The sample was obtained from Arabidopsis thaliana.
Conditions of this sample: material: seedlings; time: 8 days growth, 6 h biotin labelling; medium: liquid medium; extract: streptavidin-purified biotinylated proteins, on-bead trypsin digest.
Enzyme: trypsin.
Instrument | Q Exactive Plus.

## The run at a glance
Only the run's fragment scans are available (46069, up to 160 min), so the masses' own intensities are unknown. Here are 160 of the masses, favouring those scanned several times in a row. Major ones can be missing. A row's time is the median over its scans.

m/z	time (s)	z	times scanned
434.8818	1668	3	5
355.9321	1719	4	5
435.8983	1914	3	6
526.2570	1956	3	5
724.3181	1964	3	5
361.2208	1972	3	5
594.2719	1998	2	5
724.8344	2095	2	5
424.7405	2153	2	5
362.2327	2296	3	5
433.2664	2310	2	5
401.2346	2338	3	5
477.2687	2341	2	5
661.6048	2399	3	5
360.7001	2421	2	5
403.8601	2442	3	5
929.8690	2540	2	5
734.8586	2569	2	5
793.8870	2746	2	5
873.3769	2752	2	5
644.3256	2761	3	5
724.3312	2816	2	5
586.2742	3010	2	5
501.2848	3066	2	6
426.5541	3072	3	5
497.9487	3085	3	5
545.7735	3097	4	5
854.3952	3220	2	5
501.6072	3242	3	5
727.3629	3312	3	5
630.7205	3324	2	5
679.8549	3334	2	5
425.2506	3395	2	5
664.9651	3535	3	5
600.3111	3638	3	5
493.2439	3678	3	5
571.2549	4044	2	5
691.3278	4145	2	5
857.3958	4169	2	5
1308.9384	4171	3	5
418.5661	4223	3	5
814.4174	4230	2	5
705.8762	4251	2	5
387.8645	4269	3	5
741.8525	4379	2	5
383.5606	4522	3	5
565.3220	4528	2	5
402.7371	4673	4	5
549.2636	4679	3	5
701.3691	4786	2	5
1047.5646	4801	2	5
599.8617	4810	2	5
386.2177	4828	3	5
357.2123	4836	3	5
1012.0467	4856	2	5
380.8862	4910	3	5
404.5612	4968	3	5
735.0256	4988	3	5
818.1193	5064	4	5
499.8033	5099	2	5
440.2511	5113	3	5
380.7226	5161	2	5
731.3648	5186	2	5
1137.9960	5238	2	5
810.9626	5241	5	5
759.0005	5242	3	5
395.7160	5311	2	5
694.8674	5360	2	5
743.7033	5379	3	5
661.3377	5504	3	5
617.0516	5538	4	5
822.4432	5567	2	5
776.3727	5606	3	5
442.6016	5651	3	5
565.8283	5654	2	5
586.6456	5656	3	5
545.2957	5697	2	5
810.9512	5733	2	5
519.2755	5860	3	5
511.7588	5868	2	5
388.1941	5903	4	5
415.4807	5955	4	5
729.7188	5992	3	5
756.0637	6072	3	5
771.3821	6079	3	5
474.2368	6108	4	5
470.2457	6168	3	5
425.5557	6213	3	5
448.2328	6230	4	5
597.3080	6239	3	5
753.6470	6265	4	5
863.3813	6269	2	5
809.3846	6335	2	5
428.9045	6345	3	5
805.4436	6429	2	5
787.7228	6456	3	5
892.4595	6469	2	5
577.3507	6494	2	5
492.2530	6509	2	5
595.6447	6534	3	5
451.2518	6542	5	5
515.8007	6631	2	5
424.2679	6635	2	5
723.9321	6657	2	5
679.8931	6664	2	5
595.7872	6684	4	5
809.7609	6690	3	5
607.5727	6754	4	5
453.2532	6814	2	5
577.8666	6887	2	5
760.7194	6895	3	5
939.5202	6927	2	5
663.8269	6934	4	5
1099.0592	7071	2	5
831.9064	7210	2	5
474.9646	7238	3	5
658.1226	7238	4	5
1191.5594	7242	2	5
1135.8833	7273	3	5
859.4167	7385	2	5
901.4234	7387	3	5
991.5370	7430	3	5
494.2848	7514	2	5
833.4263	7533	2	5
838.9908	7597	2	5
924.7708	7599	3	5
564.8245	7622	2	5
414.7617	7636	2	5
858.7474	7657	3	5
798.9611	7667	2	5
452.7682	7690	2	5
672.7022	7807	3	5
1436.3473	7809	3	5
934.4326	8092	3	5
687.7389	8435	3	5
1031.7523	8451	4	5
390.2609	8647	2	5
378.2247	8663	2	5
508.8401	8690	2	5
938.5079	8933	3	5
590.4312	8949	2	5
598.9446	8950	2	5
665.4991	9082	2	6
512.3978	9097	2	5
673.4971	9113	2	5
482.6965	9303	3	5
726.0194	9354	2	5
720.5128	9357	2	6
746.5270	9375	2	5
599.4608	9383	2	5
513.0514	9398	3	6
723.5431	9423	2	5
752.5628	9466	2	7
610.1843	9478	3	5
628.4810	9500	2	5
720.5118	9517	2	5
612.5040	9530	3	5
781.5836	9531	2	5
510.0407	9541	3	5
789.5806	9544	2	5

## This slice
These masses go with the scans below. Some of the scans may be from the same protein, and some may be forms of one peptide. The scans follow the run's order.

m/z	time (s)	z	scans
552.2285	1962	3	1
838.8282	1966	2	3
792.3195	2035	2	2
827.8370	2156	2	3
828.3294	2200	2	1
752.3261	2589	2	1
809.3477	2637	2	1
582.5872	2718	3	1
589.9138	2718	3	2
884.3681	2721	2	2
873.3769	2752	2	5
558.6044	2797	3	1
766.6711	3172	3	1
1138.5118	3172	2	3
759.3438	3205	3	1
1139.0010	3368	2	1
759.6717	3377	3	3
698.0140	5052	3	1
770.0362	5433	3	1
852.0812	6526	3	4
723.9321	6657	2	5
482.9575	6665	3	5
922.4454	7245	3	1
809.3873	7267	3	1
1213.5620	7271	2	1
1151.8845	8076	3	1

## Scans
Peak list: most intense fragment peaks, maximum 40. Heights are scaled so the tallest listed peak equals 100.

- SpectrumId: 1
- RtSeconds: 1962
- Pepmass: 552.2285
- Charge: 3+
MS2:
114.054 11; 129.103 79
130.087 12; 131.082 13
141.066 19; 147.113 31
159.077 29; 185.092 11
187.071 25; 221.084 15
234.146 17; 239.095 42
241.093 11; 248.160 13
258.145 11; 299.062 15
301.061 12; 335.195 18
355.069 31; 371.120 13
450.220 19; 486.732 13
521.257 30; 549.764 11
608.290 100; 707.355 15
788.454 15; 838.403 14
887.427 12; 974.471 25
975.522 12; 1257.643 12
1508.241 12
Best hit: ADEGGDDSSNVSADTSK (almost certain)
Peak identities: 147.113 -> y1 | 234.146 -> y2 | 335.195 -> y3 | 450.220 -> y4 | 521.257 -> y5 | 608.290 -> y6 | 707.355 -> y7 | 187.071 -> b2 | 129.103 -> y1-H2O | 130.087 -> y1-NH3 | 159.077 -> a2 | 258.145 -> int. VSA

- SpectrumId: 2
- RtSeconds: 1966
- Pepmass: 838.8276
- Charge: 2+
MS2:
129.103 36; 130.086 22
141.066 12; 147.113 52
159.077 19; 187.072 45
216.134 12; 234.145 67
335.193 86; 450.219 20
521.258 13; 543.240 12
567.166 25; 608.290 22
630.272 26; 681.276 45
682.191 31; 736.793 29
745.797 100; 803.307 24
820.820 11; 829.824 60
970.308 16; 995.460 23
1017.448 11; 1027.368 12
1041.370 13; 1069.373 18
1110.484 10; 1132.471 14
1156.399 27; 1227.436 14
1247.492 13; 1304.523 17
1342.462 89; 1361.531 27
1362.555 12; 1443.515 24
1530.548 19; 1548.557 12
Against scan 1, this peptide measures about 21.98 Da heavier. Shared peaks include that scan's b2, y1, y2, y3, y4, y5 and y6.
Best hit: ADEGGDDSSNVSADTSK with a sodium ion in place of a proton (+21.982 Da) (unlocalised) (highly likely)
Peak identities: 147.113 -> y1 | 234.145 -> y2 | 335.193 -> y3 | 450.219 -> y4 | 521.258 -> y5 | 608.290 -> y6 | 995.460 -> y10 | 1110.484 -> y11 | 1247.492 -> y12 | 1304.523 -> y13 | 1361.531 -> y14 | 681.276 -> y14²⁺ | 745.797 -> y15²⁺ | 803.307 -> y16²⁺ | 187.072 -> b2 | 567.166 -> b6 | 682.191 -> b7 | 970.308 -> b10 | 1069.373 -> b11 | 1156.399 -> b12 | 1227.436 -> b13 | 1342.462 -> b14 | 1443.515 -> b15 | 1530.548 -> b16 | 129.103 -> y1-H2O | 130.086 -> y1-NH3 | 216.134 -> y2-H2O | 736.793 -> y15-H2O²⁺ | 159.077 -> a2 | 1041.370 -> a11 | 829.824 -> precursor-H2O²⁺

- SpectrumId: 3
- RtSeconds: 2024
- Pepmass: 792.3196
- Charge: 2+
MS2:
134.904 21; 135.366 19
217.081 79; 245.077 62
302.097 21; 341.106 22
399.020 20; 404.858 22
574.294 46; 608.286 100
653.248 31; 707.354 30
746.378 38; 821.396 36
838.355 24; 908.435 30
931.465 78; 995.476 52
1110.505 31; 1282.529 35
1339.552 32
Relative to scan 2, the neutral mass is about 93.02 Da lighter. Shared peaks include that scan's y6, y10 and y11.
Best hit: DEGGDDSSNVSADTSK (almost certain)
Peak identities: 608.286 -> y6 | 707.354 -> y7 | 821.396 -> y8 | 908.435 -> y9 | 995.476 -> y10 | 1110.505 -> y11 | 1282.529 -> y13 | 1339.552 -> y14 | 245.077 -> b2 | 302.097 -> b3 | 341.106 -> b4-H2O | 217.081 -> a2

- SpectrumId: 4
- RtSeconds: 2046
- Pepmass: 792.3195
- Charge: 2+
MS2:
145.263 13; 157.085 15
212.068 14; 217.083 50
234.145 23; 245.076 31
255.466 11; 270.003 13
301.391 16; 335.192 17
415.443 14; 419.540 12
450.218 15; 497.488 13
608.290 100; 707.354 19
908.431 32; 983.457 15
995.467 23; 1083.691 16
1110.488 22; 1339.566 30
The same precursor as scan 3 and at about the same time. Shared peaks include scan 3's b2, y6, y7, y9, y10, y11 and y14.
Best hit: DEGGDDSSNVSADTSK (almost certain)
Peak identities: 234.145 -> y2 | 335.192 -> y3 | 450.218 -> y4 | 608.290 -> y6 | 707.354 -> y7 | 908.431 -> y9 | 995.467 -> y10 | 1110.488 -> y11 | 1339.566 -> y14 | 245.076 -> b2 | 217.083 -> a2

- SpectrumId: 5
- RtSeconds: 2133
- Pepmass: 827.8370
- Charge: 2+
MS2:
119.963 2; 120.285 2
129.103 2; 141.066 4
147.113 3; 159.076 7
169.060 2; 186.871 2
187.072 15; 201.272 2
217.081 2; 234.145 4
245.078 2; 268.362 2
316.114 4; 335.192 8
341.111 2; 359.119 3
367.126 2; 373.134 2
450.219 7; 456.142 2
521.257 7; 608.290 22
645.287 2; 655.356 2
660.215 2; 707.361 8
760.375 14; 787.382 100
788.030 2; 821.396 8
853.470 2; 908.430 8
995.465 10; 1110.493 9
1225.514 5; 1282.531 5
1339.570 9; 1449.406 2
The same neutral mass as scan 1, in a different charge state, but 3 min later. The peaks in common include scan 1's b2, y1, y2, y3, y4, y5, y6 and y7.
Best hit: ADEGGDDSSNVSADTSK (almost certain)
Peak identities: 147.113 -> y1 | 234.145 -> y2 | 335.192 -> y3 | 450.219 -> y4 | 521.257 -> y5 | 608.290 -> y6 | 707.361 -> y7 | 821.396 -> y8 | 908.430 -> y9 | 995.465 -> y10 | 1110.493 -> y11 | 1225.514 -> y12 | 1282.531 -> y13 | 1339.570 -> y14 | 187.072 -> b2 | 316.114 -> b3 | 373.134 -> b4 | 660.215 -> b7 | 129.103 -> y1-H2O | 169.060 -> b2-H2O | 159.076 -> a2 | 217.081 -> int. DT | 245.078 -> int. DE | 359.119 -> int. DEGG

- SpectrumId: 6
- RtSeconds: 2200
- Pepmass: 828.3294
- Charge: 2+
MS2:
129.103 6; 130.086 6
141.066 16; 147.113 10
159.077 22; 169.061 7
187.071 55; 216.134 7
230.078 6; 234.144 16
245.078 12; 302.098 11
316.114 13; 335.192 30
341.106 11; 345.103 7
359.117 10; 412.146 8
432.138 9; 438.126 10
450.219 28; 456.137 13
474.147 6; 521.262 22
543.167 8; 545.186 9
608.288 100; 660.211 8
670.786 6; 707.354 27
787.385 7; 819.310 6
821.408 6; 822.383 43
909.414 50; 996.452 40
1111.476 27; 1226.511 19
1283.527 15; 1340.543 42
Relative to scan 1, this peptide measures about 0.98 Da heavier. The peaks in common include scan 1's b2, y1, y2, y3, y4, y5, y6 and y7.
Best hit: ADEGGDDSSN(+0.98)VSADTSK (almost certain)
Peak identities: 147.113 -> y1 | 234.144 -> y2 | 335.192 -> y3 | 450.219 -> y4 | 521.262 -> y5 | 608.288 -> y6 | 707.354 -> y7 | 822.383 -> y8 | 909.414 -> y9 | 996.452 -> y10 | 1111.476 -> y11 | 1226.511 -> y12 | 1283.527 -> y13 | 1340.543 -> y14 | 187.071 -> b2 | 316.114 -> b3 | 545.186 -> b6 | 660.211 -> b7 | 129.103 -> y1-H2O | 130.086 -> y1-NH3 | 216.134 -> y2-H2O | 169.061 -> b2-H2O | 412.146 -> b5-H2O | 159.077 -> a2 | 230.078 -> int. GGD | 245.078 -> int. DE | 302.098 -> int. DEG | 345.103 -> int. GGDD | 359.117 -> int. DEGG

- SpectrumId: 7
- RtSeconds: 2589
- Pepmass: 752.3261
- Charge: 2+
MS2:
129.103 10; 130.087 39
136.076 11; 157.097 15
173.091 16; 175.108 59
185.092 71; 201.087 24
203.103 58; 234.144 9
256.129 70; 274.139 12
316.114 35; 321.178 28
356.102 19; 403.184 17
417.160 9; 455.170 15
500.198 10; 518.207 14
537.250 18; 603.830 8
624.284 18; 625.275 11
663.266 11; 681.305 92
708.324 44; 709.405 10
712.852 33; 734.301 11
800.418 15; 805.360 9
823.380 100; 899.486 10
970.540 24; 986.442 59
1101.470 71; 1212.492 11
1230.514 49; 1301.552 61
Best hit: TTAEDYAAGSSESSK (almost certain)
Peak identities: 234.144 -> y2 | 321.178 -> y3 | 537.250 -> y5 | 624.284 -> y6 | 681.305 -> y7 | 823.380 -> y9 | 986.442 -> y10 | 1101.470 -> y11 | 1230.514 -> y12 | 1301.552 -> y13 | 203.103 -> b2 | 274.139 -> b3 | 403.184 -> b4 | 518.207 -> b5 | 129.103 -> y1-H2O | 130.087 -> y1-NH3 | 1212.492 -> y12-H2O | 185.092 -> b2-H2O | 256.129 -> b3-H2O | 500.198 -> b5-H2O | 663.266 -> b6-H2O | 734.301 -> b7-H2O | 175.108 -> a2 | 173.091 -> int. TA | 201.087 -> int. AE | 316.114 -> int. AED | 417.160 -> int. TAED | 136.076 -> immonium Y

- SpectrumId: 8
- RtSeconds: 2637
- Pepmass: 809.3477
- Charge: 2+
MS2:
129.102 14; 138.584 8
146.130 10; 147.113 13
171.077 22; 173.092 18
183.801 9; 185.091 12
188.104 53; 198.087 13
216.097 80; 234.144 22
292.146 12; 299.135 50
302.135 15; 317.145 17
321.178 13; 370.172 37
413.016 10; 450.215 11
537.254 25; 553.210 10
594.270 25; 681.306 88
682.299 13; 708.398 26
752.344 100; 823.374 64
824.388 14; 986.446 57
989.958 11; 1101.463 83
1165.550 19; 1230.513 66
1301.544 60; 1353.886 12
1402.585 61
Compared with scan 7, the neutral mass is about 114.04 Da heavier. Recurring here: that scan's y3, y5, y7, y9, y10, y11, y12 and y13. Shifted by that mass: scan 7's b2 to 317.145 (b3 here).
Best hit: NTTAEDYAAGSSESSK (almost certain)
Peak identities: 147.113 -> y1 | 234.144 -> y2 | 321.178 -> y3 | 450.215 -> y4 | 537.254 -> y5 | 681.306 -> y7 | 752.344 -> y8 | 823.374 -> y9 | 986.446 -> y10 | 1101.463 -> y11 | 1230.513 -> y12 | 1301.544 -> y13 | 1402.585 -> y14 | 216.097 -> b2 | 317.145 -> b3 | 129.102 -> y1-H2O | 198.087 -> b2-H2O | 299.135 -> b3-H2O | 370.172 -> b4-H2O | 188.104 -> a2 | 173.092 -> int. TA | 302.135 -> int. TAE

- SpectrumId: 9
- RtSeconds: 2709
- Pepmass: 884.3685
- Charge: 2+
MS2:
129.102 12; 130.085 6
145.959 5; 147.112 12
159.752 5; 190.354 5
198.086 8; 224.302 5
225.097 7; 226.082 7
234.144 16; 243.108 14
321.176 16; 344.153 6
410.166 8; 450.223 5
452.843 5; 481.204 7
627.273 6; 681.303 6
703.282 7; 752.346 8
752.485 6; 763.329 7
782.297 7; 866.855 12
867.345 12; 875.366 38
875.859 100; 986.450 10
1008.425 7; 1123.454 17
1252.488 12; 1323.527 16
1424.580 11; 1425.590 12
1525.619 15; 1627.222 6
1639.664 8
Against scan 8, this peptide measures about 150.04 Da heavier. The peaks in common include scan 8's y1, y2, y3, y4, y7, y8 and y10.
Best hit: QNTTAEDYAAGSSESSK, carrying a sodium ion in place of a proton (+21.982 Da) at an undetermined site (highly likely)
Peak identities: 147.112 -> y1 | 234.144 -> y2 | 321.176 -> y3 | 450.223 -> y4 | 681.303 -> y7 | 752.346 -> y8 | 986.450 -> y10 | 1123.454 -> y11 | 1252.488 -> y12 | 1323.527 -> y13 | 1424.580 -> y14 | 1525.619 -> y15 | 763.329 -> y15²⁺ | 1639.664 -> y16 | 243.108 -> b2 | 344.153 -> b3 | 782.297 -> b7 | 129.102 -> y1-H2O | 130.085 -> y1-NH3 | 225.097 -> b2-H2O | 226.082 -> b2-NH3 | 627.273 -> b6-H2O | 875.366 -> precursor-H2O²⁺ | 875.859 -> precursor-NH3²⁺ | 1425.590 -> y14 M+1

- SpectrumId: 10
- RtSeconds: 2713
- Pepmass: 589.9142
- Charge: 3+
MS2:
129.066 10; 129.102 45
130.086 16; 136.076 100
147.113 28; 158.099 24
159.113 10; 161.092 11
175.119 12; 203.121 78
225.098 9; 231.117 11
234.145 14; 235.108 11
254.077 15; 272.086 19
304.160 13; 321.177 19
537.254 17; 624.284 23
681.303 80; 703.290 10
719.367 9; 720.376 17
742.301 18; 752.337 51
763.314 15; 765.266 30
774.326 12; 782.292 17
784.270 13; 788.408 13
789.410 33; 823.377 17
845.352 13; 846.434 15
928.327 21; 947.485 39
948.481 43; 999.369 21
Same neutral mass as scan 9, in a different charge state and at about the same time. A modification may sit on another residue here, which would move the fragments between the two sites. Shared peaks include scan 9's b7, y1, y2, y3, y7, y8 and y15²⁺.
Best hit: QNTTAEDYAAGSSESSK + a sodium ion in place of a proton (+21.982 Da) (site open) (highly likely)
Peak identities: 147.113 -> y1 | 234.145 -> y2 | 321.177 -> y3 | 161.092 -> y3²⁺ | 537.254 -> y5 | 624.284 -> y6 | 681.303 -> y7 | 752.337 -> y8 | 823.377 -> y9 | 763.314 -> y15²⁺ | 782.292 -> b7 | 129.102 -> y1-H2O | 130.086 -> y1-NH3 | 225.098 -> b2-H2O | 765.266 -> b7-NH3 | 928.327 -> b8-NH3 | 999.369 -> b9-NH3 | 129.066 -> int. AG | 235.108 -> int. YA | 136.076 -> immonium Y

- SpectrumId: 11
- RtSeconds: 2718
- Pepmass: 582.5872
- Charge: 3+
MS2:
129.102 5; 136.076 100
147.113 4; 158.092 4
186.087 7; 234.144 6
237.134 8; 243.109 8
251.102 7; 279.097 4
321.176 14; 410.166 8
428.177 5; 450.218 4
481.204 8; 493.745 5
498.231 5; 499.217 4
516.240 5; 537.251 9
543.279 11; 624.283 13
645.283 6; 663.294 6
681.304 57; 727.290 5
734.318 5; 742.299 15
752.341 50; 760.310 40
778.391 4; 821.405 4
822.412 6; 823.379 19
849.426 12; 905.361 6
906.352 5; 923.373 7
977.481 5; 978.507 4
Relative to scan 10, this peptide measures about 21.98 Da lighter. Shared peaks include scan 10's y1, y2, y3, y5, y6, y7, y8 and y9. Moved by the same mass: scan 10's b7 to 760.310.
Best hit: QNTTAEDYAAGSSESSK (almost certain)
Peak identities: 147.113 -> y1 | 234.144 -> y2 | 321.176 -> y3 | 450.218 -> y4 | 537.251 -> y5 | 624.283 -> y6 | 681.304 -> y7 | 752.341 -> y8 | 823.379 -> y9 | 243.109 -> b2 | 516.240 -> b5 | 645.283 -> b6 | 760.310 -> b7 | 923.373 -> b8 | 129.102 -> y1-H2O | 663.294 -> y7-H2O | 428.177 -> b4-NH3 | 498.231 -> b5-H2O | 499.217 -> b5-NH3 | 742.299 -> b7-H2O | 905.361 -> b8-H2O | 906.352 -> b8-NH3 | 251.102 -> int. DY-CO | 279.097 -> int. DY | 136.076 -> immonium Y

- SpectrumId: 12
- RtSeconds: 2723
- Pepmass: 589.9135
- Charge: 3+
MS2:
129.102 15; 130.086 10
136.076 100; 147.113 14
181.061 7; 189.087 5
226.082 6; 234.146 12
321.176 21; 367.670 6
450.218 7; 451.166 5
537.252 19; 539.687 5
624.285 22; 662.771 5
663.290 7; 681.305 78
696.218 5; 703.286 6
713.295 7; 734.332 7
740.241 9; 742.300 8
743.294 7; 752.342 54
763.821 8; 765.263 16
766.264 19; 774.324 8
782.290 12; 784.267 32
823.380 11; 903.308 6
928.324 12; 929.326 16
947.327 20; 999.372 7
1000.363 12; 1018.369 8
The same precursor as scan 10 and at about the same time. A modification may sit on another residue here, which would move the fragments between the two sites. Shared peaks include scan 10's y1, y2, y3, y5, y6, y7, y8 and y9.
Best hit: QNTTAEDYAAGSSESSK + a sodium ion in place of a proton (+21.982 Da) (site open) (highly likely)
Peak identities: 147.113 -> y1 | 234.146 -> y2 | 321.176 -> y3 | 450.218 -> y4 | 537.252 -> y5 | 624.285 -> y6 | 681.305 -> y7 | 752.342 -> y8 | 823.380 -> y9 | 782.290 -> b7 | 129.102 -> y1-H2O | 130.086 -> y1-NH3 | 663.290 -> y7-H2O | 734.332 -> y8-H2O | 367.670 -> y8-H2O²⁺ | 226.082 -> b2-NH3 | 765.263 -> b7-NH3 | 928.324 -> b8-NH3 | 999.372 -> b9-NH3 | 136.076 -> immonium Y

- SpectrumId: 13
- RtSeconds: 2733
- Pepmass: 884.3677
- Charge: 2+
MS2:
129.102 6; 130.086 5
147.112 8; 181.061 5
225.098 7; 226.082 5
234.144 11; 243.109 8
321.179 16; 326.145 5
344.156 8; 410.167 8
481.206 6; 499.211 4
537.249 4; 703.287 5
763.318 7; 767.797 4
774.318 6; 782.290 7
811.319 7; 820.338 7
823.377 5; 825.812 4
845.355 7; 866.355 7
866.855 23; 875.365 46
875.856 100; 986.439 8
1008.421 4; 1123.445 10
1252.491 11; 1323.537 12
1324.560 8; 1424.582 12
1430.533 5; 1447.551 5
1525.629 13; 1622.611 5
The same neutral mass as scan 10, in a different charge state and at about the same time. A modification may sit on another residue here, which would move the fragments between the two sites. Shared peaks include scan 10's b7, y1, y2, y3, y5, y9 and y15²⁺.
Best hit: QNTTAEDYAAGSSESSK + a sodium ion in place of a proton (+21.982 Da) (site open) (highly likely)
Peak identities: 147.112 -> y1 | 234.144 -> y2 | 321.179 -> y3 | 537.249 -> y5 | 823.377 -> y9 | 986.439 -> y10 | 1123.445 -> y11 | 1252.491 -> y12 | 1323.537 -> y13 | 1424.582 -> y14 | 1525.629 -> y15 | 763.318 -> y15²⁺ | 820.338 -> y16²⁺ | 243.109 -> b2 | 344.156 -> b3 | 782.290 -> b7 | 1447.551 -> b14 | 129.102 -> y1-H2O | 130.086 -> y1-NH3 | 811.319 -> y16-H2O²⁺ | 225.098 -> b2-H2O | 226.082 -> b2-NH3 | 326.145 -> b3-H2O | 499.211 -> b5-NH3 | 1430.533 -> b14-NH3 | 875.365 -> precursor-H2O²⁺ | 875.856 -> precursor-NH3²⁺

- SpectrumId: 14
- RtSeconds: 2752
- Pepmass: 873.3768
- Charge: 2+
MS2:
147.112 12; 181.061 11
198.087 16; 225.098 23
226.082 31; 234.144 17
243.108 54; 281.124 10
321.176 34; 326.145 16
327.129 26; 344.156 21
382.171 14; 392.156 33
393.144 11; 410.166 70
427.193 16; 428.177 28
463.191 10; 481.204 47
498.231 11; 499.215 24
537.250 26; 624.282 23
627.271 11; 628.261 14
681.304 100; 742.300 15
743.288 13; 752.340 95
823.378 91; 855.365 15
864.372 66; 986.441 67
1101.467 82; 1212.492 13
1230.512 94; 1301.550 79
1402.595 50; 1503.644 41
Same neutral mass as scan 11, at another charge. Recurring here: that scan's y1, y2, y3, y5, y6, y7, y8 and y9.
Best hit: QNTTAEDYAAGSSESSK (almost certain)
Peak identities: 147.112 -> y1 | 234.144 -> y2 | 321.176 -> y3 | 537.250 -> y5 | 624.282 -> y6 | 681.304 -> y7 | 752.340 -> y8 | 823.378 -> y9 | 986.441 -> y10 | 1101.467 -> y11 | 1230.512 -> y12 | 1301.550 -> y13 | 1402.595 -> y14 | 1503.644 -> y15 | 243.108 -> b2 | 344.156 -> b3 | 1212.492 -> y12-H2O | 225.098 -> b2-H2O | 226.082 -> b2-NH3 | 326.145 -> b3-H2O | 327.129 -> b3-NH3 | 427.193 -> b4-H2O | 428.177 -> b4-NH3 | 498.231 -> b5-H2O | 499.215 -> b5-NH3 | 627.271 -> b6-H2O | 628.261 -> b6-NH3 | 742.300 -> b7-H2O | 743.288 -> b7-NH3 | 864.372 -> precursor-H2O²⁺

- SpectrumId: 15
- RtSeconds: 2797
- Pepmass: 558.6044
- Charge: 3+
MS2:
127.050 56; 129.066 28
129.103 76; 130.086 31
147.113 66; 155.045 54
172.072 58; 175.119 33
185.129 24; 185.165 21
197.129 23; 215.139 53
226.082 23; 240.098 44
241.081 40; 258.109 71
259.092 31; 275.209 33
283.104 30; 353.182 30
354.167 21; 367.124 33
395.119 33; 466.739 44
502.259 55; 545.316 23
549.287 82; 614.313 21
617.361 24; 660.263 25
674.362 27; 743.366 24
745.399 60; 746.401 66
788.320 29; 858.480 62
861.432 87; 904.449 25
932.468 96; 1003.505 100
Best hit: GNQEEIAADEENVKK (almost certain)
Peak identities: 147.113 -> y1 | 275.209 -> y2 | 617.361 -> y5 | 746.401 -> y6 | 861.432 -> y7 | 932.468 -> y8 | 466.739 -> y8²⁺ | 1003.505 -> y9 | 502.259 -> y9²⁺ | 172.072 -> b2 | 129.103 -> y1-H2O | 130.086 -> y1-NH3 | 614.313 -> y11-H2O²⁺ | 155.045 -> b2-NH3 | 283.104 -> b3-NH3 | 185.129 -> int. IA | 240.098 -> int. QE-H2O | 241.081 -> int. EE-H2O | 258.109 -> int. QE | 259.092 -> int. EE

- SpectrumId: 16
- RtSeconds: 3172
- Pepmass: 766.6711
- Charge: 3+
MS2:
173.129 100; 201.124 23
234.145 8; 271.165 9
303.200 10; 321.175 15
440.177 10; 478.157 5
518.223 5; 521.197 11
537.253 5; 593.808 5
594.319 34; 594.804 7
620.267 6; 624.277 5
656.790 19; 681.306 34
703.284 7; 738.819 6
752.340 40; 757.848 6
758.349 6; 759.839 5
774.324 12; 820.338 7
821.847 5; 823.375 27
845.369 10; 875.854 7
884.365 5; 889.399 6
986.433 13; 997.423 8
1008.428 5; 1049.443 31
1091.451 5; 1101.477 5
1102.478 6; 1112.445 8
Against scan 9, the neutral mass is about 530.27 Da heavier. Shared peaks include scan 9's y2, y3, y7, y8 and y10.
Best hit: SISDKQNTTAEDYAAGSSESSK + a sodium ion in place of a proton (+21.982 Da) (site open) (highly likely)
Peak identities: 234.145 -> y2 | 321.175 -> y3 | 537.253 -> y5 | 624.277 -> y6 | 681.306 -> y7 | 752.340 -> y8 | 823.375 -> y9 | 986.433 -> y10 | 1101.477 -> y11 | 820.338 -> y16²⁺ | 884.365 -> y17²⁺ | 1049.443 -> y20²⁺ | 201.124 -> b2 | 656.790 -> b12²⁺ | 875.854 -> y17-NH3²⁺ | 997.423 -> y19-NH3²⁺ | 173.129 -> a2 | 1102.478 -> y11 M+1

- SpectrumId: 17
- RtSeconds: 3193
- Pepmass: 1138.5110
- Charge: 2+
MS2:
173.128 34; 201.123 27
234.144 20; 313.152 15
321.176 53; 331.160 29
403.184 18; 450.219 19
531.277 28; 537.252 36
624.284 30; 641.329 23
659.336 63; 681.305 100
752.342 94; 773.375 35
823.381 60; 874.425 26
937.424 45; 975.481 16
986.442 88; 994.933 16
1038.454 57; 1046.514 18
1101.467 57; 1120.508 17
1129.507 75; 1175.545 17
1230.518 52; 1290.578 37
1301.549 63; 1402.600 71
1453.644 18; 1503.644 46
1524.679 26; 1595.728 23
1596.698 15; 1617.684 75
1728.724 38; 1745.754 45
Relative to scan 16, the neutral mass is about 21.98 Da lighter. The peaks in common include scan 16's y3, y5, y6, y7, y8, y9, y10 and y11. Moved by the same mass, divided by the ion's charge: scan 16's y20²⁺ to 1038.454.
Best hit: SISDKQNTTAEDYAAGSSESSK (almost certain)
Peak identities: 234.144 -> y2 | 321.176 -> y3 | 450.219 -> y4 | 537.252 -> y5 | 624.284 -> y6 | 681.305 -> y7 | 752.342 -> y8 | 823.381 -> y9 | 986.442 -> y10 | 1101.467 -> y11 | 1230.518 -> y12 | 1301.549 -> y13 | 1402.600 -> y14 | 1503.644 -> y15 | 1617.684 -> y16 | 1745.754 -> y17 | 937.424 -> y18²⁺ | 994.933 -> y19²⁺ | 1038.454 -> y20²⁺ | 201.123 -> b2 | 403.184 -> b4 | 531.277 -> b5 | 659.336 -> b6 | 773.375 -> b7 | 874.425 -> b8 | 975.481 -> b9 | 1046.514 -> b10 | 1175.545 -> b11 | 1290.578 -> b12 | 1453.644 -> b13 | 1524.679 -> b14 | 1595.728 -> b15 | 1728.724 -> y17-NH3 | 641.329 -> b6-H2O | 173.128 -> a2 | 1129.507 -> precursor-H2O²⁺ | 313.152 -> int. SDK-H2O | 331.160 -> int. SDK

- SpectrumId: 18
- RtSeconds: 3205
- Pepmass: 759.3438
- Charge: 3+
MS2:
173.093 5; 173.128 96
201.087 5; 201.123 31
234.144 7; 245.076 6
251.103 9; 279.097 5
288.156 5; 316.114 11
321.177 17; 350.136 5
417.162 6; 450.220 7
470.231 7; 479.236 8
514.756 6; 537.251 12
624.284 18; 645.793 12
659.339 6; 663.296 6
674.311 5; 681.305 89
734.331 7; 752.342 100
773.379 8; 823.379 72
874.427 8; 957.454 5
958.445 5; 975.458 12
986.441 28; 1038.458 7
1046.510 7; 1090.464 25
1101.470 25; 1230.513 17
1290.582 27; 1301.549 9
Same neutral mass as scan 17, in a different charge state and at about the same time. Shared peaks include scan 17's y7, y8, y9, y10, y11, y12, y13 and y20²⁺.
Best hit: SISDKQNTTAEDYAAGSSESSK (almost certain)
Peak identities: 234.144 -> y2 | 321.177 -> y3 | 450.220 -> y4 | 537.251 -> y5 | 624.284 -> y6 | 681.305 -> y7 | 752.342 -> y8 | 823.379 -> y9 | 986.441 -> y10 | 1101.470 -> y11 | 1230.513 -> y12 | 1301.549 -> y13 | 1038.458 -> y20²⁺ | 201.123 -> b2 | 288.156 -> b3 | 659.339 -> b6 | 773.379 -> b7 | 874.427 -> b8 | 1046.510 -> b10 | 1290.582 -> b12 | 645.793 -> b12²⁺ | 663.296 -> y7-H2O | 734.331 -> y8-H2O | 957.454 -> b9-H2O | 958.445 -> b9-NH3 | 479.236 -> b9-H2O²⁺ | 514.756 -> b10-H2O²⁺ | 173.128 -> a2 | 173.093 -> int. TA | 201.087 -> int. AE | 245.076 -> int. ED | 251.103 -> int. DY-CO | 279.097 -> int. DY | 316.114 -> int. AED | 350.136 -> int. DYA | 417.162 -> int. TAED

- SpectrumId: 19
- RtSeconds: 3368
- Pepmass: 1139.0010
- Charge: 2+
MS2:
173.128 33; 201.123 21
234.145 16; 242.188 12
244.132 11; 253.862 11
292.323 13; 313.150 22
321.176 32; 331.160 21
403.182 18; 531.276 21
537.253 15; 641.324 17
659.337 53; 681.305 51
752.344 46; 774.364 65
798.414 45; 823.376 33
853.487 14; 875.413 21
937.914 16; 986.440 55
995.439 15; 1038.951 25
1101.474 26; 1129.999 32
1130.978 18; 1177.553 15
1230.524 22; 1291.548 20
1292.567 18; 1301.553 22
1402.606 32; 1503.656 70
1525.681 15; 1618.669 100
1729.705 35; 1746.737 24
Compared with scan 18, the neutral mass is about 0.98 Da heavier. The peaks in common include that scan's y5, y7, y8, y9, y10, y11, y12 and y13. Moved by the same mass, divided by the ion's charge: that scan's b7 to 774.364, b8 to 875.413, b12 to 1291.548, y20²⁺ to 1038.951.
Best hit: SISDKQN(+0.98)TTAEDYAAGSSESSK (almost certain)
Peak identities: 234.145 -> y2 | 321.176 -> y3 | 537.253 -> y5 | 681.305 -> y7 | 752.344 -> y8 | 823.376 -> y9 | 986.440 -> y10 | 1101.474 -> y11 | 1230.524 -> y12 | 1301.553 -> y13 | 1402.606 -> y14 | 1503.656 -> y15 | 1618.669 -> y16 | 1746.737 -> y17 | 937.914 -> y18²⁺ | 995.439 -> y19²⁺ | 1038.951 -> y20²⁺ | 201.123 -> b2 | 403.182 -> b4 | 531.276 -> b5 | 659.337 -> b6 | 774.364 -> b7 | 875.413 -> b8 | 1291.548 -> b12 | 1525.681 -> b14 | 1729.705 -> y17-NH3 | 641.324 -> b6-H2O | 173.128 -> a2 | 1129.999 -> precursor-H2O²⁺ | 244.132 -> int. DK | 313.150 -> int. SDK-H2O | 331.160 -> int. SDK

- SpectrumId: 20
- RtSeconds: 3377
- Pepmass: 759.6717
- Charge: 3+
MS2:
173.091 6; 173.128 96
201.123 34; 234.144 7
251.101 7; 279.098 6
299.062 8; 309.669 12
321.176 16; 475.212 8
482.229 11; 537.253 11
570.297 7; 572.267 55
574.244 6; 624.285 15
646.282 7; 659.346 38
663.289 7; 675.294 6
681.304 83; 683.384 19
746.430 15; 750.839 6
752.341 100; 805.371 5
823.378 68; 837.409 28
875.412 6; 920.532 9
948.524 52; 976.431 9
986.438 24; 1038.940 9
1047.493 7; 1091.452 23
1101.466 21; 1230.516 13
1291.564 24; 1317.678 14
Same neutral mass as scan 19, in a different charge state and at about the same time. The peaks in common include that scan's y5, y7, y8, y9, y10, y11, y12 and y20²⁺.
Best hit: SISDKQN(+0.98)TTAEDYAAGSSESSK (highly likely); SISDKQ(+0.98)NTTAEDYAAGSSESSK (less likely)
Peak identities (top candidate): 234.144 -> y2 | 321.176 -> y3 | 537.253 -> y5 | 624.285 -> y6 | 681.304 -> y7 | 752.341 -> y8 | 823.378 -> y9 | 986.438 -> y10 | 1101.466 -> y11 | 1230.516 -> y12 | 1038.940 -> y20²⁺ | 201.123 -> b2 | 875.412 -> b8 | 1047.493 -> b10 | 1291.564 -> b12 | 646.282 -> b12²⁺ | 663.289 -> y7-H2O | 805.371 -> y9-H2O | 173.128 -> a2 | 173.091 -> int. TA | 251.101 -> int. DY-CO | 279.098 -> int. DY

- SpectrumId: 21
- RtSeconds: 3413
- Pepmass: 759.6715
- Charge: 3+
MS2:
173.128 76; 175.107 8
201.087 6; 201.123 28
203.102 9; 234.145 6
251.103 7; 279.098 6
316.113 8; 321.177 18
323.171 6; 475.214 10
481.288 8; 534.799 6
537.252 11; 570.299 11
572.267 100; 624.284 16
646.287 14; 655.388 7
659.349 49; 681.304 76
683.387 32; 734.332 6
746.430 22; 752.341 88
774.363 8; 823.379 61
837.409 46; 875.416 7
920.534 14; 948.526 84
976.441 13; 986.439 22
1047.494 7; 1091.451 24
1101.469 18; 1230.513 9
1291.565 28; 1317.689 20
Same precursor as scan 20. The peaks in common include scan 20's y5, y6, y7, y8, y9, y10, y11 and y12.
Best hit: SISDKQN(+0.98)TTAEDYAAGSSESSK (highly likely); SISDKQ(+0.98)NTTAEDYAAGSSESSK (less likely)
Peak identities (top candidate): 234.145 -> y2 | 321.177 -> y3 | 537.252 -> y5 | 624.284 -> y6 | 681.304 -> y7 | 752.341 -> y8 | 823.379 -> y9 | 986.439 -> y10 | 1101.469 -> y11 | 1230.513 -> y12 | 201.123 -> b2 | 774.363 -> b7 | 875.416 -> b8 | 1047.494 -> b10 | 1291.565 -> b12 | 646.287 -> b12²⁺ | 734.332 -> y8-H2O | 173.128 -> a2 | 175.107 -> int. TT-CO | 201.087 -> int. AE | 203.102 -> int. TT | 251.103 -> int. DY-CO | 279.098 -> int. DY | 316.113 -> int. AED

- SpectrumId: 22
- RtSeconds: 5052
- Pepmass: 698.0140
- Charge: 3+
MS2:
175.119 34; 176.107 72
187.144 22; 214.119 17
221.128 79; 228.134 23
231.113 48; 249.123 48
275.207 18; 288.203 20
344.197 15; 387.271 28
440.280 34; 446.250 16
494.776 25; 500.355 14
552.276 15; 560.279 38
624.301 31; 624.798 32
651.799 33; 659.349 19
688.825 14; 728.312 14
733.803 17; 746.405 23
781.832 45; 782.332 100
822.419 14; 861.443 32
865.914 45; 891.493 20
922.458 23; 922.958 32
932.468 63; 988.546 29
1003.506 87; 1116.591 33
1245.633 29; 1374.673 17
Compared with scan 15, this peptide measures about 418.23 Da heavier. Shared peaks include scan 15's y2, y6, y8 and y9.
Best hit: FTLGGNQEEIAADEENVKK (almost certain)
Peak identities: 275.207 -> y2 | 746.405 -> y6 | 932.468 -> y8 | 1003.506 -> y9 | 1116.591 -> y10 | 1245.633 -> y11 | 1374.673 -> y12 | 865.914 -> y16²⁺ | 922.458 -> y17²⁺ | 249.123 -> b2 | 231.113 -> b2-H2O | 344.197 -> b3-H2O | 221.128 -> a2 | 214.119 -> int. NV | 228.134 -> int. LGG | 922.958 -> y17²⁺ M+1

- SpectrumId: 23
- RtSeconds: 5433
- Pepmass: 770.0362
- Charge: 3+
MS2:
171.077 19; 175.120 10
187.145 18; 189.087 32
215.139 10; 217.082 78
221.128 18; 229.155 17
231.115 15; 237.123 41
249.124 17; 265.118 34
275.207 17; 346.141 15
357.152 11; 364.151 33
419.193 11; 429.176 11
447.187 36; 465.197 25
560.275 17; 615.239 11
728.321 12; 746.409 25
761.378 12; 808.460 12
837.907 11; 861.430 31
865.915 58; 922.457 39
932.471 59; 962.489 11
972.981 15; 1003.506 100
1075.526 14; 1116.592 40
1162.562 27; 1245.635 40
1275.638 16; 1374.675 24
Against scan 22, this peptide measures about 216.07 Da heavier. Recurring here: that scan's y6, y8, y9, y10, y11, y12, y16²⁺ and y17²⁺. Moved by the same mass: that scan's b2 to 465.197 (b4 here).
Best hit: TDFTLGGNQEEIAADEENVKK (almost certain)
Peak identities: 275.207 -> y2 | 746.409 -> y6 | 861.430 -> y7 | 932.471 -> y8 | 1003.506 -> y9 | 1116.592 -> y10 | 1245.635 -> y11 | 1374.675 -> y12 | 865.915 -> y16²⁺ | 922.457 -> y17²⁺ | 972.981 -> y18²⁺ | 217.082 -> b2 | 364.151 -> b3 | 465.197 -> b4 | 346.141 -> b3-H2O | 447.187 -> b4-H2O | 560.275 -> b5-H2O | 189.087 -> a2 | 187.145 -> int. TL-CO | 215.139 -> int. TL | 221.128 -> int. FT-CO | 231.115 -> int. FT-H2O | 249.124 -> int. FT | 357.152 -> int. GGNQ | 429.176 -> int. GNQE

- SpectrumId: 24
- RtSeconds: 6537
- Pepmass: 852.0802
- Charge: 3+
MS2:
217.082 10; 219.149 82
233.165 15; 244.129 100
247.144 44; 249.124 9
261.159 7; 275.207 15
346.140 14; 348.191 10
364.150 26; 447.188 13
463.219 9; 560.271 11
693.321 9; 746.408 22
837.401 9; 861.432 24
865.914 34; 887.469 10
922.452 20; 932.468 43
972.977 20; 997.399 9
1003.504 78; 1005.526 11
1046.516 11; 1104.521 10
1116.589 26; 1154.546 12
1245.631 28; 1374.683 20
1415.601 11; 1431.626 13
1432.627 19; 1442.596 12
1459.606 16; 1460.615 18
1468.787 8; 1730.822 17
Compared with scan 23, the neutral mass is about 246.13 Da heavier. Shared peaks include scan 23's y8, y9, y10, y11, y12, y16²⁺, y17²⁺ and y18²⁺. Moved by the same mass: that scan's b2 to 463.219 (b4 here).
Best hit: VFTDFTLGGNQEEIAADEENVKK (almost certain)
Peak identities: 275.207 -> y2 | 746.408 -> y6 | 861.432 -> y7 | 932.468 -> y8 | 1003.504 -> y9 | 1116.589 -> y10 | 1245.631 -> y11 | 1374.683 -> y12 | 837.401 -> y15²⁺ | 1730.822 -> y16 | 865.914 -> y16²⁺ | 922.452 -> y17²⁺ | 972.977 -> y18²⁺ | 1046.516 -> y19²⁺ | 1154.546 -> y21²⁺ | 247.144 -> b2 | 348.191 -> b3 | 463.219 -> b4 | 693.321 -> b6-H2O | 219.149 -> a2 | 217.082 -> int. TD | 249.124 -> int. FT | 346.140 -> int. FTD-H2O | 364.150 -> int. FTD

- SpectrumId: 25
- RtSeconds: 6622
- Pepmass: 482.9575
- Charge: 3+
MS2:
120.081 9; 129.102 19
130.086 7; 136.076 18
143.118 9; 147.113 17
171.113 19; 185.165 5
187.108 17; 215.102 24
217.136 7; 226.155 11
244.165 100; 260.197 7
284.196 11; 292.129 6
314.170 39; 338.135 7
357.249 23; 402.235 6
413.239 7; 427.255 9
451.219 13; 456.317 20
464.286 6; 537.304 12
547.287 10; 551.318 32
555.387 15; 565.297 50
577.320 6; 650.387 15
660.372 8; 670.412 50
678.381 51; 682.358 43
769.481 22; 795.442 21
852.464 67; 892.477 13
Best hit: KVSSYLVDVVLPK (almost certain)
Peak identities: 147.113 -> y1 | 244.165 -> y2 | 357.249 -> y3 | 456.317 -> y4 | 555.387 -> y5 | 670.412 -> y6 | 769.481 -> y7 | 402.235 -> b4 | 565.297 -> b5 | 678.381 -> b6 | 892.477 -> b8 | 129.102 -> y1-H2O | 130.086 -> y1-NH3 | 226.155 -> y2-H2O | 547.287 -> b5-H2O | 660.372 -> b6-H2O | 537.304 -> a5 | 650.387 -> a6 | 187.108 -> int. VS | 215.102 -> int. VD | 314.170 -> int. VDV | 338.135 -> int. SSY | 413.239 -> int. VDVV | 427.255 -> int. LVDV | 451.219 -> int. SSYL | 136.076 -> immonium Y

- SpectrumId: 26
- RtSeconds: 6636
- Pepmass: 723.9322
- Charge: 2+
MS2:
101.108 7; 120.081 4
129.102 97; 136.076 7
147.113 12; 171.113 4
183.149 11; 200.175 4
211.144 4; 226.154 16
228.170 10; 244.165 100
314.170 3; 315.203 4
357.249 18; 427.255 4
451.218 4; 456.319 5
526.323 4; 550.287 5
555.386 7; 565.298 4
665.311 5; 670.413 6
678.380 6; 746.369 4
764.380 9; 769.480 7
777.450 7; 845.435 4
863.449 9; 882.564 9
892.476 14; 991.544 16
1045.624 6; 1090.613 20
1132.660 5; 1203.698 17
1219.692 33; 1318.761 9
The same neutral mass as scan 25, in a different charge state and at about the same time. Shared peaks include that scan's b8, y1, y2, y3, y4, y5, y6 and y7.
Best hit: KVSSYLVDVVLPK (almost certain)
Peak identities: 147.113 -> y1 | 244.165 -> y2 | 357.249 -> y3 | 456.319 -> y4 | 555.386 -> y5 | 670.413 -> y6 | 769.480 -> y7 | 882.564 -> y8 | 1045.624 -> y9 | 1132.660 -> y10 | 1219.692 -> y11 | 1318.761 -> y12 | 228.170 -> b2 | 315.203 -> b3 | 565.298 -> b5 | 678.380 -> b6 | 777.450 -> b7 | 892.476 -> b8 | 991.544 -> b9 | 1090.613 -> b10 | 1203.698 -> b11 | 129.102 -> y1-H2O | 226.154 -> y2-H2O | 211.144 -> b2-NH3 | 101.108 -> a1 | 200.175 -> a2 | 314.170 -> int. VDV | 427.255 -> int. LVDV | 451.218 -> int. SSYL | 136.076 -> immonium Y

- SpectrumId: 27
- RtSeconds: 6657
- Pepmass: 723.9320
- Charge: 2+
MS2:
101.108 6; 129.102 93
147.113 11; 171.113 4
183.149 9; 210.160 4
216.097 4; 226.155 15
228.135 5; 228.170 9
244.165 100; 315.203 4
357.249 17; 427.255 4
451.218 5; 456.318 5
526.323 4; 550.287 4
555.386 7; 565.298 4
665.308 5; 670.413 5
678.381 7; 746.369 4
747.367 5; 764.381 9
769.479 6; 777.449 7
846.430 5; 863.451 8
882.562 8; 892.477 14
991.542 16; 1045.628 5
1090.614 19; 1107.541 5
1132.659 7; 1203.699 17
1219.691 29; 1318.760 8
The same precursor as scan 26 and at about the same time. Recurring here: scan 26's y5, y6, y7, y8, y9, y10, y11 and y12.
Best hit: KVSSYLVDVVLPK (almost certain)
Peak identities: 147.113 -> y1 | 244.165 -> y2 | 357.249 -> y3 | 456.318 -> y4 | 555.386 -> y5 | 670.413 -> y6 | 769.479 -> y7 | 882.562 -> y8 | 1045.628 -> y9 | 1132.659 -> y10 | 1219.691 -> y11 | 1318.760 -> y12 | 228.170 -> b2 | 315.203 -> b3 | 565.298 -> b5 | 678.381 -> b6 | 777.449 -> b7 | 892.477 -> b8 | 991.542 -> b9 | 1090.614 -> b10 | 1203.699 -> b11 | 129.102 -> y1-H2O | 226.155 -> y2-H2O | 210.160 -> b2-H2O | 101.108 -> a1 | 427.255 -> int. LVDV | 451.218 -> int. SSYL

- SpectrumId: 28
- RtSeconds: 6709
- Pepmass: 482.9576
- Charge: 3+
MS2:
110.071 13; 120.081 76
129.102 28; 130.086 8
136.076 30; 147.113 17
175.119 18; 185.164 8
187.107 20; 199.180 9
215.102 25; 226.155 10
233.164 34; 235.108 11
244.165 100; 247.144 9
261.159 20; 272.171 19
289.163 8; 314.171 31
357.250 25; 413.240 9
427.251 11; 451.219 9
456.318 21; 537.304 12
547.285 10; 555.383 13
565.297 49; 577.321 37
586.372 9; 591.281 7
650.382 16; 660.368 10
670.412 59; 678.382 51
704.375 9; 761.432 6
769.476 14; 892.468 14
Same precursor as scan 25. The peaks in common include that scan's b8, y1, y2, y3, y4, y5, y6 and y7.
Best hit: KVSSYLVDVVLPK (almost certain)
Peak identities: 147.113 -> y1 | 244.165 -> y2 | 357.250 -> y3 | 456.318 -> y4 | 555.383 -> y5 | 670.412 -> y6 | 769.476 -> y7 | 565.297 -> b5 | 678.382 -> b6 | 892.468 -> b8 | 129.102 -> y1-H2O | 130.086 -> y1-NH3 | 226.155 -> y2-H2O | 547.285 -> b5-H2O | 660.368 -> b6-H2O | 537.304 -> a5 | 650.382 -> a6 | 187.107 -> int. VS | 215.102 -> int. VD | 314.171 -> int. VDV | 413.240 -> int. VDVV | 427.251 -> int. LVDV | 451.219 -> int. SSYL | 136.076 -> immonium Y

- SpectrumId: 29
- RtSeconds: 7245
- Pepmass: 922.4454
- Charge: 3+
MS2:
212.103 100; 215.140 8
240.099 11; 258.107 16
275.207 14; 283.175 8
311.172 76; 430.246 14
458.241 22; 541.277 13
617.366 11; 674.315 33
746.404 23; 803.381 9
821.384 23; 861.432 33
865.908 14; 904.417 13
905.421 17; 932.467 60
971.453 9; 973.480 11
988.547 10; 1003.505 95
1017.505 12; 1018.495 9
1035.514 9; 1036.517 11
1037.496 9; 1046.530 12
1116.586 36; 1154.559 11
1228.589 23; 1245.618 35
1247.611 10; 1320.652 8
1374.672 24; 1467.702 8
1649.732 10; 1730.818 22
Against scan 24, this peptide measures about 211.10 Da heavier. Shared peaks include scan 24's y8, y9, y10, y11, y12, y16, y16²⁺ and y21²⁺. Moved by the same mass: that scan's b2 to 458.241 (b4 here), b4 to 674.315 (b6 here).
Best hit: PNVFTDFTLGGNQEEIAADEENVKK (almost certain)
Peak identities: 275.207 -> y2 | 617.366 -> y5 | 746.404 -> y6 | 861.432 -> y7 | 932.467 -> y8 | 1003.505 -> y9 | 1116.586 -> y10 | 1245.618 -> y11 | 1374.672 -> y12 | 1730.818 -> y16 | 865.908 -> y16²⁺ | 1154.559 -> y21²⁺ | 212.103 -> b2 | 311.172 -> b3 | 458.241 -> b4 | 674.315 -> b6 | 821.384 -> b7 | 1035.514 -> b9 | 1649.732 -> b15 | 1037.496 -> y19-H2O²⁺ | 541.277 -> b5-H2O | 803.381 -> b7-H2O | 904.417 -> b8-H2O | 1017.505 -> b9-H2O | 1018.495 -> b9-NH3 | 283.175 -> a3 | 430.246 -> a4 | 215.140 -> int. TL | 240.099 -> int. QE-H2O | 258.107 -> int. QE | 1036.517 -> b9 M+1

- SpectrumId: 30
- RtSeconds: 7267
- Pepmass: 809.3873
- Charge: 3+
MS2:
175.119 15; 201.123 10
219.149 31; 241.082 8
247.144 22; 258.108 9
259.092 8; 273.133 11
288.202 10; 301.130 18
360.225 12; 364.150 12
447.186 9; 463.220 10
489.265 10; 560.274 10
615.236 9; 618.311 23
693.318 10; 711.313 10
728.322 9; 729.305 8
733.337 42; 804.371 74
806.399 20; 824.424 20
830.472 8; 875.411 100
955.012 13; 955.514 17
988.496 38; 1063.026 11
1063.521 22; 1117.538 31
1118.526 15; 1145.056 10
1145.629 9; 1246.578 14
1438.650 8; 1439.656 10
Compared with scan 24, the neutral mass is about 128.08 Da lighter. Shared peaks include that scan's b2 and b4. Moved by the same mass: scan 24's y7 to 733.337 (y6 here), y8 to 804.371 (y7 here), y9 to 875.411 (y8 here), y10 to 988.496 (y9 here), y11 to 1117.538 (y10 here).
Best hit: VFTDFTLGGNQEEIAADEENVK (almost certain)
Peak identities: 360.225 -> y3 | 489.265 -> y4 | 618.311 -> y5 | 733.337 -> y6 | 804.371 -> y7 | 875.411 -> y8 | 988.496 -> y9 | 1117.538 -> y10 | 1246.578 -> y11 | 247.144 -> b2 | 463.220 -> b4 | 824.424 -> b7 | 1438.650 -> b13 | 693.318 -> b6-H2O | 219.149 -> a2 | 241.082 -> int. EE-H2O | 258.108 -> int. QE | 259.092 -> int. EE | 364.150 -> int. FTD | 1439.656 -> b13 M+1

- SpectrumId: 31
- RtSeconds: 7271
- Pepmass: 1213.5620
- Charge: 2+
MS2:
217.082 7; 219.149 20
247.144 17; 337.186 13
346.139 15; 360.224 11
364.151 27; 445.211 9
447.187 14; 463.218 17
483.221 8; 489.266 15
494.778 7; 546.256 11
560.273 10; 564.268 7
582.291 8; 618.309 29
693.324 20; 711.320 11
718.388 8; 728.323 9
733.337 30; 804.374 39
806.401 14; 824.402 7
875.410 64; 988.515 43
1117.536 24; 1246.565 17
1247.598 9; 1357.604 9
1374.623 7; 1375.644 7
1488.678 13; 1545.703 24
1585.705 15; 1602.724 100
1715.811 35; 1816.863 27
The same neutral mass as scan 30, at another charge and at about the same time. Recurring here: that scan's b4, y3, y4, y5, y6, y7, y8 and y10.
Best hit: VFTDFTLGGNQEEIAADEENVK (highly likely)
Peak identities: 360.224 -> y3 | 489.266 -> y4 | 618.309 -> y5 | 733.337 -> y6 | 804.374 -> y7 | 875.410 -> y8 | 1117.536 -> y10 | 1488.678 -> y13 | 1545.703 -> y14 | 1602.724 -> y15 | 1715.811 -> y16 | 1816.863 -> y17 | 247.144 -> b2 | 463.218 -> b4 | 1357.604 -> y12-NH3 | 1585.705 -> y15-NH3 | 445.211 -> b4-H2O | 693.324 -> b6-H2O | 806.401 -> b7-H2O | 219.149 -> a2 | 217.082 -> int. TD | 346.139 -> int. FTD-H2O | 364.151 -> int. FTD

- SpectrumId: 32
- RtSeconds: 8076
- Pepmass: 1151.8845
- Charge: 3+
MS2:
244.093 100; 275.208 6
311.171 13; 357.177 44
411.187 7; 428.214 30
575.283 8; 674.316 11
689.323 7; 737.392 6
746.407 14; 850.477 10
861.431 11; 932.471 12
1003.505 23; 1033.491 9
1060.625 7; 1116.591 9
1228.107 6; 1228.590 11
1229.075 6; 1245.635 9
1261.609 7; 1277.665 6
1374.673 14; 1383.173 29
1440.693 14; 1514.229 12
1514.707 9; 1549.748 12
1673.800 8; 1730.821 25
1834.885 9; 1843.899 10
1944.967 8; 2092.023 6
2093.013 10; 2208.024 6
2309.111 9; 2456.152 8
Relative to scan 29, the neutral mass is about 688.32 Da heavier. The peaks in common include scan 29's y6, y7, y8, y9, y10, y11, y12 and y16.
Best hit: DQIAFNPNVFTDFTLGGNQEEIAADEENVKK (almost certain)
Peak identities: 275.208 -> y2 | 746.407 -> y6 | 861.431 -> y7 | 932.471 -> y8 | 1003.505 -> y9 | 1116.591 -> y10 | 1245.635 -> y11 | 1374.673 -> y12 | 1673.800 -> y15 | 1730.821 -> y16 | 1843.899 -> y17 | 1944.967 -> y18 | 2092.023 -> y19 | 1383.173 -> y25²⁺ | 244.093 -> b2 | 357.177 -> b3 | 428.214 -> b4 | 575.283 -> b5 | 689.323 -> b6 | 411.187 -> b4-NH3 | 311.171 -> int. PNV | 674.316 -> int. PNVFTD | 2093.013 -> y19 M+1

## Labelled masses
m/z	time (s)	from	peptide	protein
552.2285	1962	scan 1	ADEGGDDSSNVSADTSK	FMT
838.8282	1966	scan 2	ADEGGDDSSNVSADTSK and a sodium ion in place of a proton (+21.982 Da), position not fixed by the fragments	FMT
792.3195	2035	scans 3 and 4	DEGGDDSSNVSADTSK	FMT
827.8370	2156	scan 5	ADEGGDDSSNVSADTSK	FMT
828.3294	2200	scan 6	ADEGGDDSSN(+0.98)VSADTSK	FMT
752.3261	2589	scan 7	TTAEDYAAGSSESSK	FMT
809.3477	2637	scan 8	NTTAEDYAAGSSESSK	FMT
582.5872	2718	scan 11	QNTTAEDYAAGSSESSK	FMT
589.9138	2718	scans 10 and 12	QNTTAEDYAAGSSESSK, carrying a sodium ion in place of a proton (+21.982 Da) at an undetermined site	FMT
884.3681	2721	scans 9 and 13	QNTTAEDYAAGSSESSK with a sodium ion in place of a proton (+21.982 Da) (unlocalised)	FMT
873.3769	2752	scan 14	QNTTAEDYAAGSSESSK	FMT
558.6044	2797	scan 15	GNQEEIAADEENVKK	FMT
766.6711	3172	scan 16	SISDKQNTTAEDYAAGSSESSK, carrying a sodium ion in place of a proton (+21.982 Da) at an undetermined site	FMT
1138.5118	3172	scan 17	SISDKQNTTAEDYAAGSSESSK	FMT
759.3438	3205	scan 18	SISDKQNTTAEDYAAGSSESSK	FMT
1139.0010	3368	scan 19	SISDKQN(+0.98)TTAEDYAAGSSESSK	FMT
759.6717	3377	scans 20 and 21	SISDKQN(+0.98)TTAEDYAAGSSESSK (site uncertain)	FMT
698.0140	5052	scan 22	FTLGGNQEEIAADEENVKK	FMT
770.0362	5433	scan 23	TDFTLGGNQEEIAADEENVKK	FMT
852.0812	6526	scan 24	VFTDFTLGGNQEEIAADEENVKK	FMT
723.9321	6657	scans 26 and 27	KVSSYLVDVVLPK	FMT
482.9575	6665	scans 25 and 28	KVSSYLVDVVLPK	FMT
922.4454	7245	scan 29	PNVFTDFTLGGNQEEIAADEENVKK	FMT
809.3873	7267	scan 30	VFTDFTLGGNQEEIAADEENVK	FMT
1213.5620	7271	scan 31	VFTDFTLGGNQEEIAADEENVK	FMT
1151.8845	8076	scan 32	DQIAFNPNVFTDFTLGGNQEEIAADEENVKK	FMT

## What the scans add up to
- Scans 1, 2, 3, 4, 5, 6, 7, 8, 9, 10, 11, 12, 13, 14, 15, 16, 17, 18, 19, 20, 21, 22, 23, 24, 25, 26, 27, 28, 29, 30, 31 and 32: 14 peptides of Clustered mitochondria protein (FMT, F4J5S1). These scans cover residues 702-718, 738-759 and 762-804 of its 1407 residues.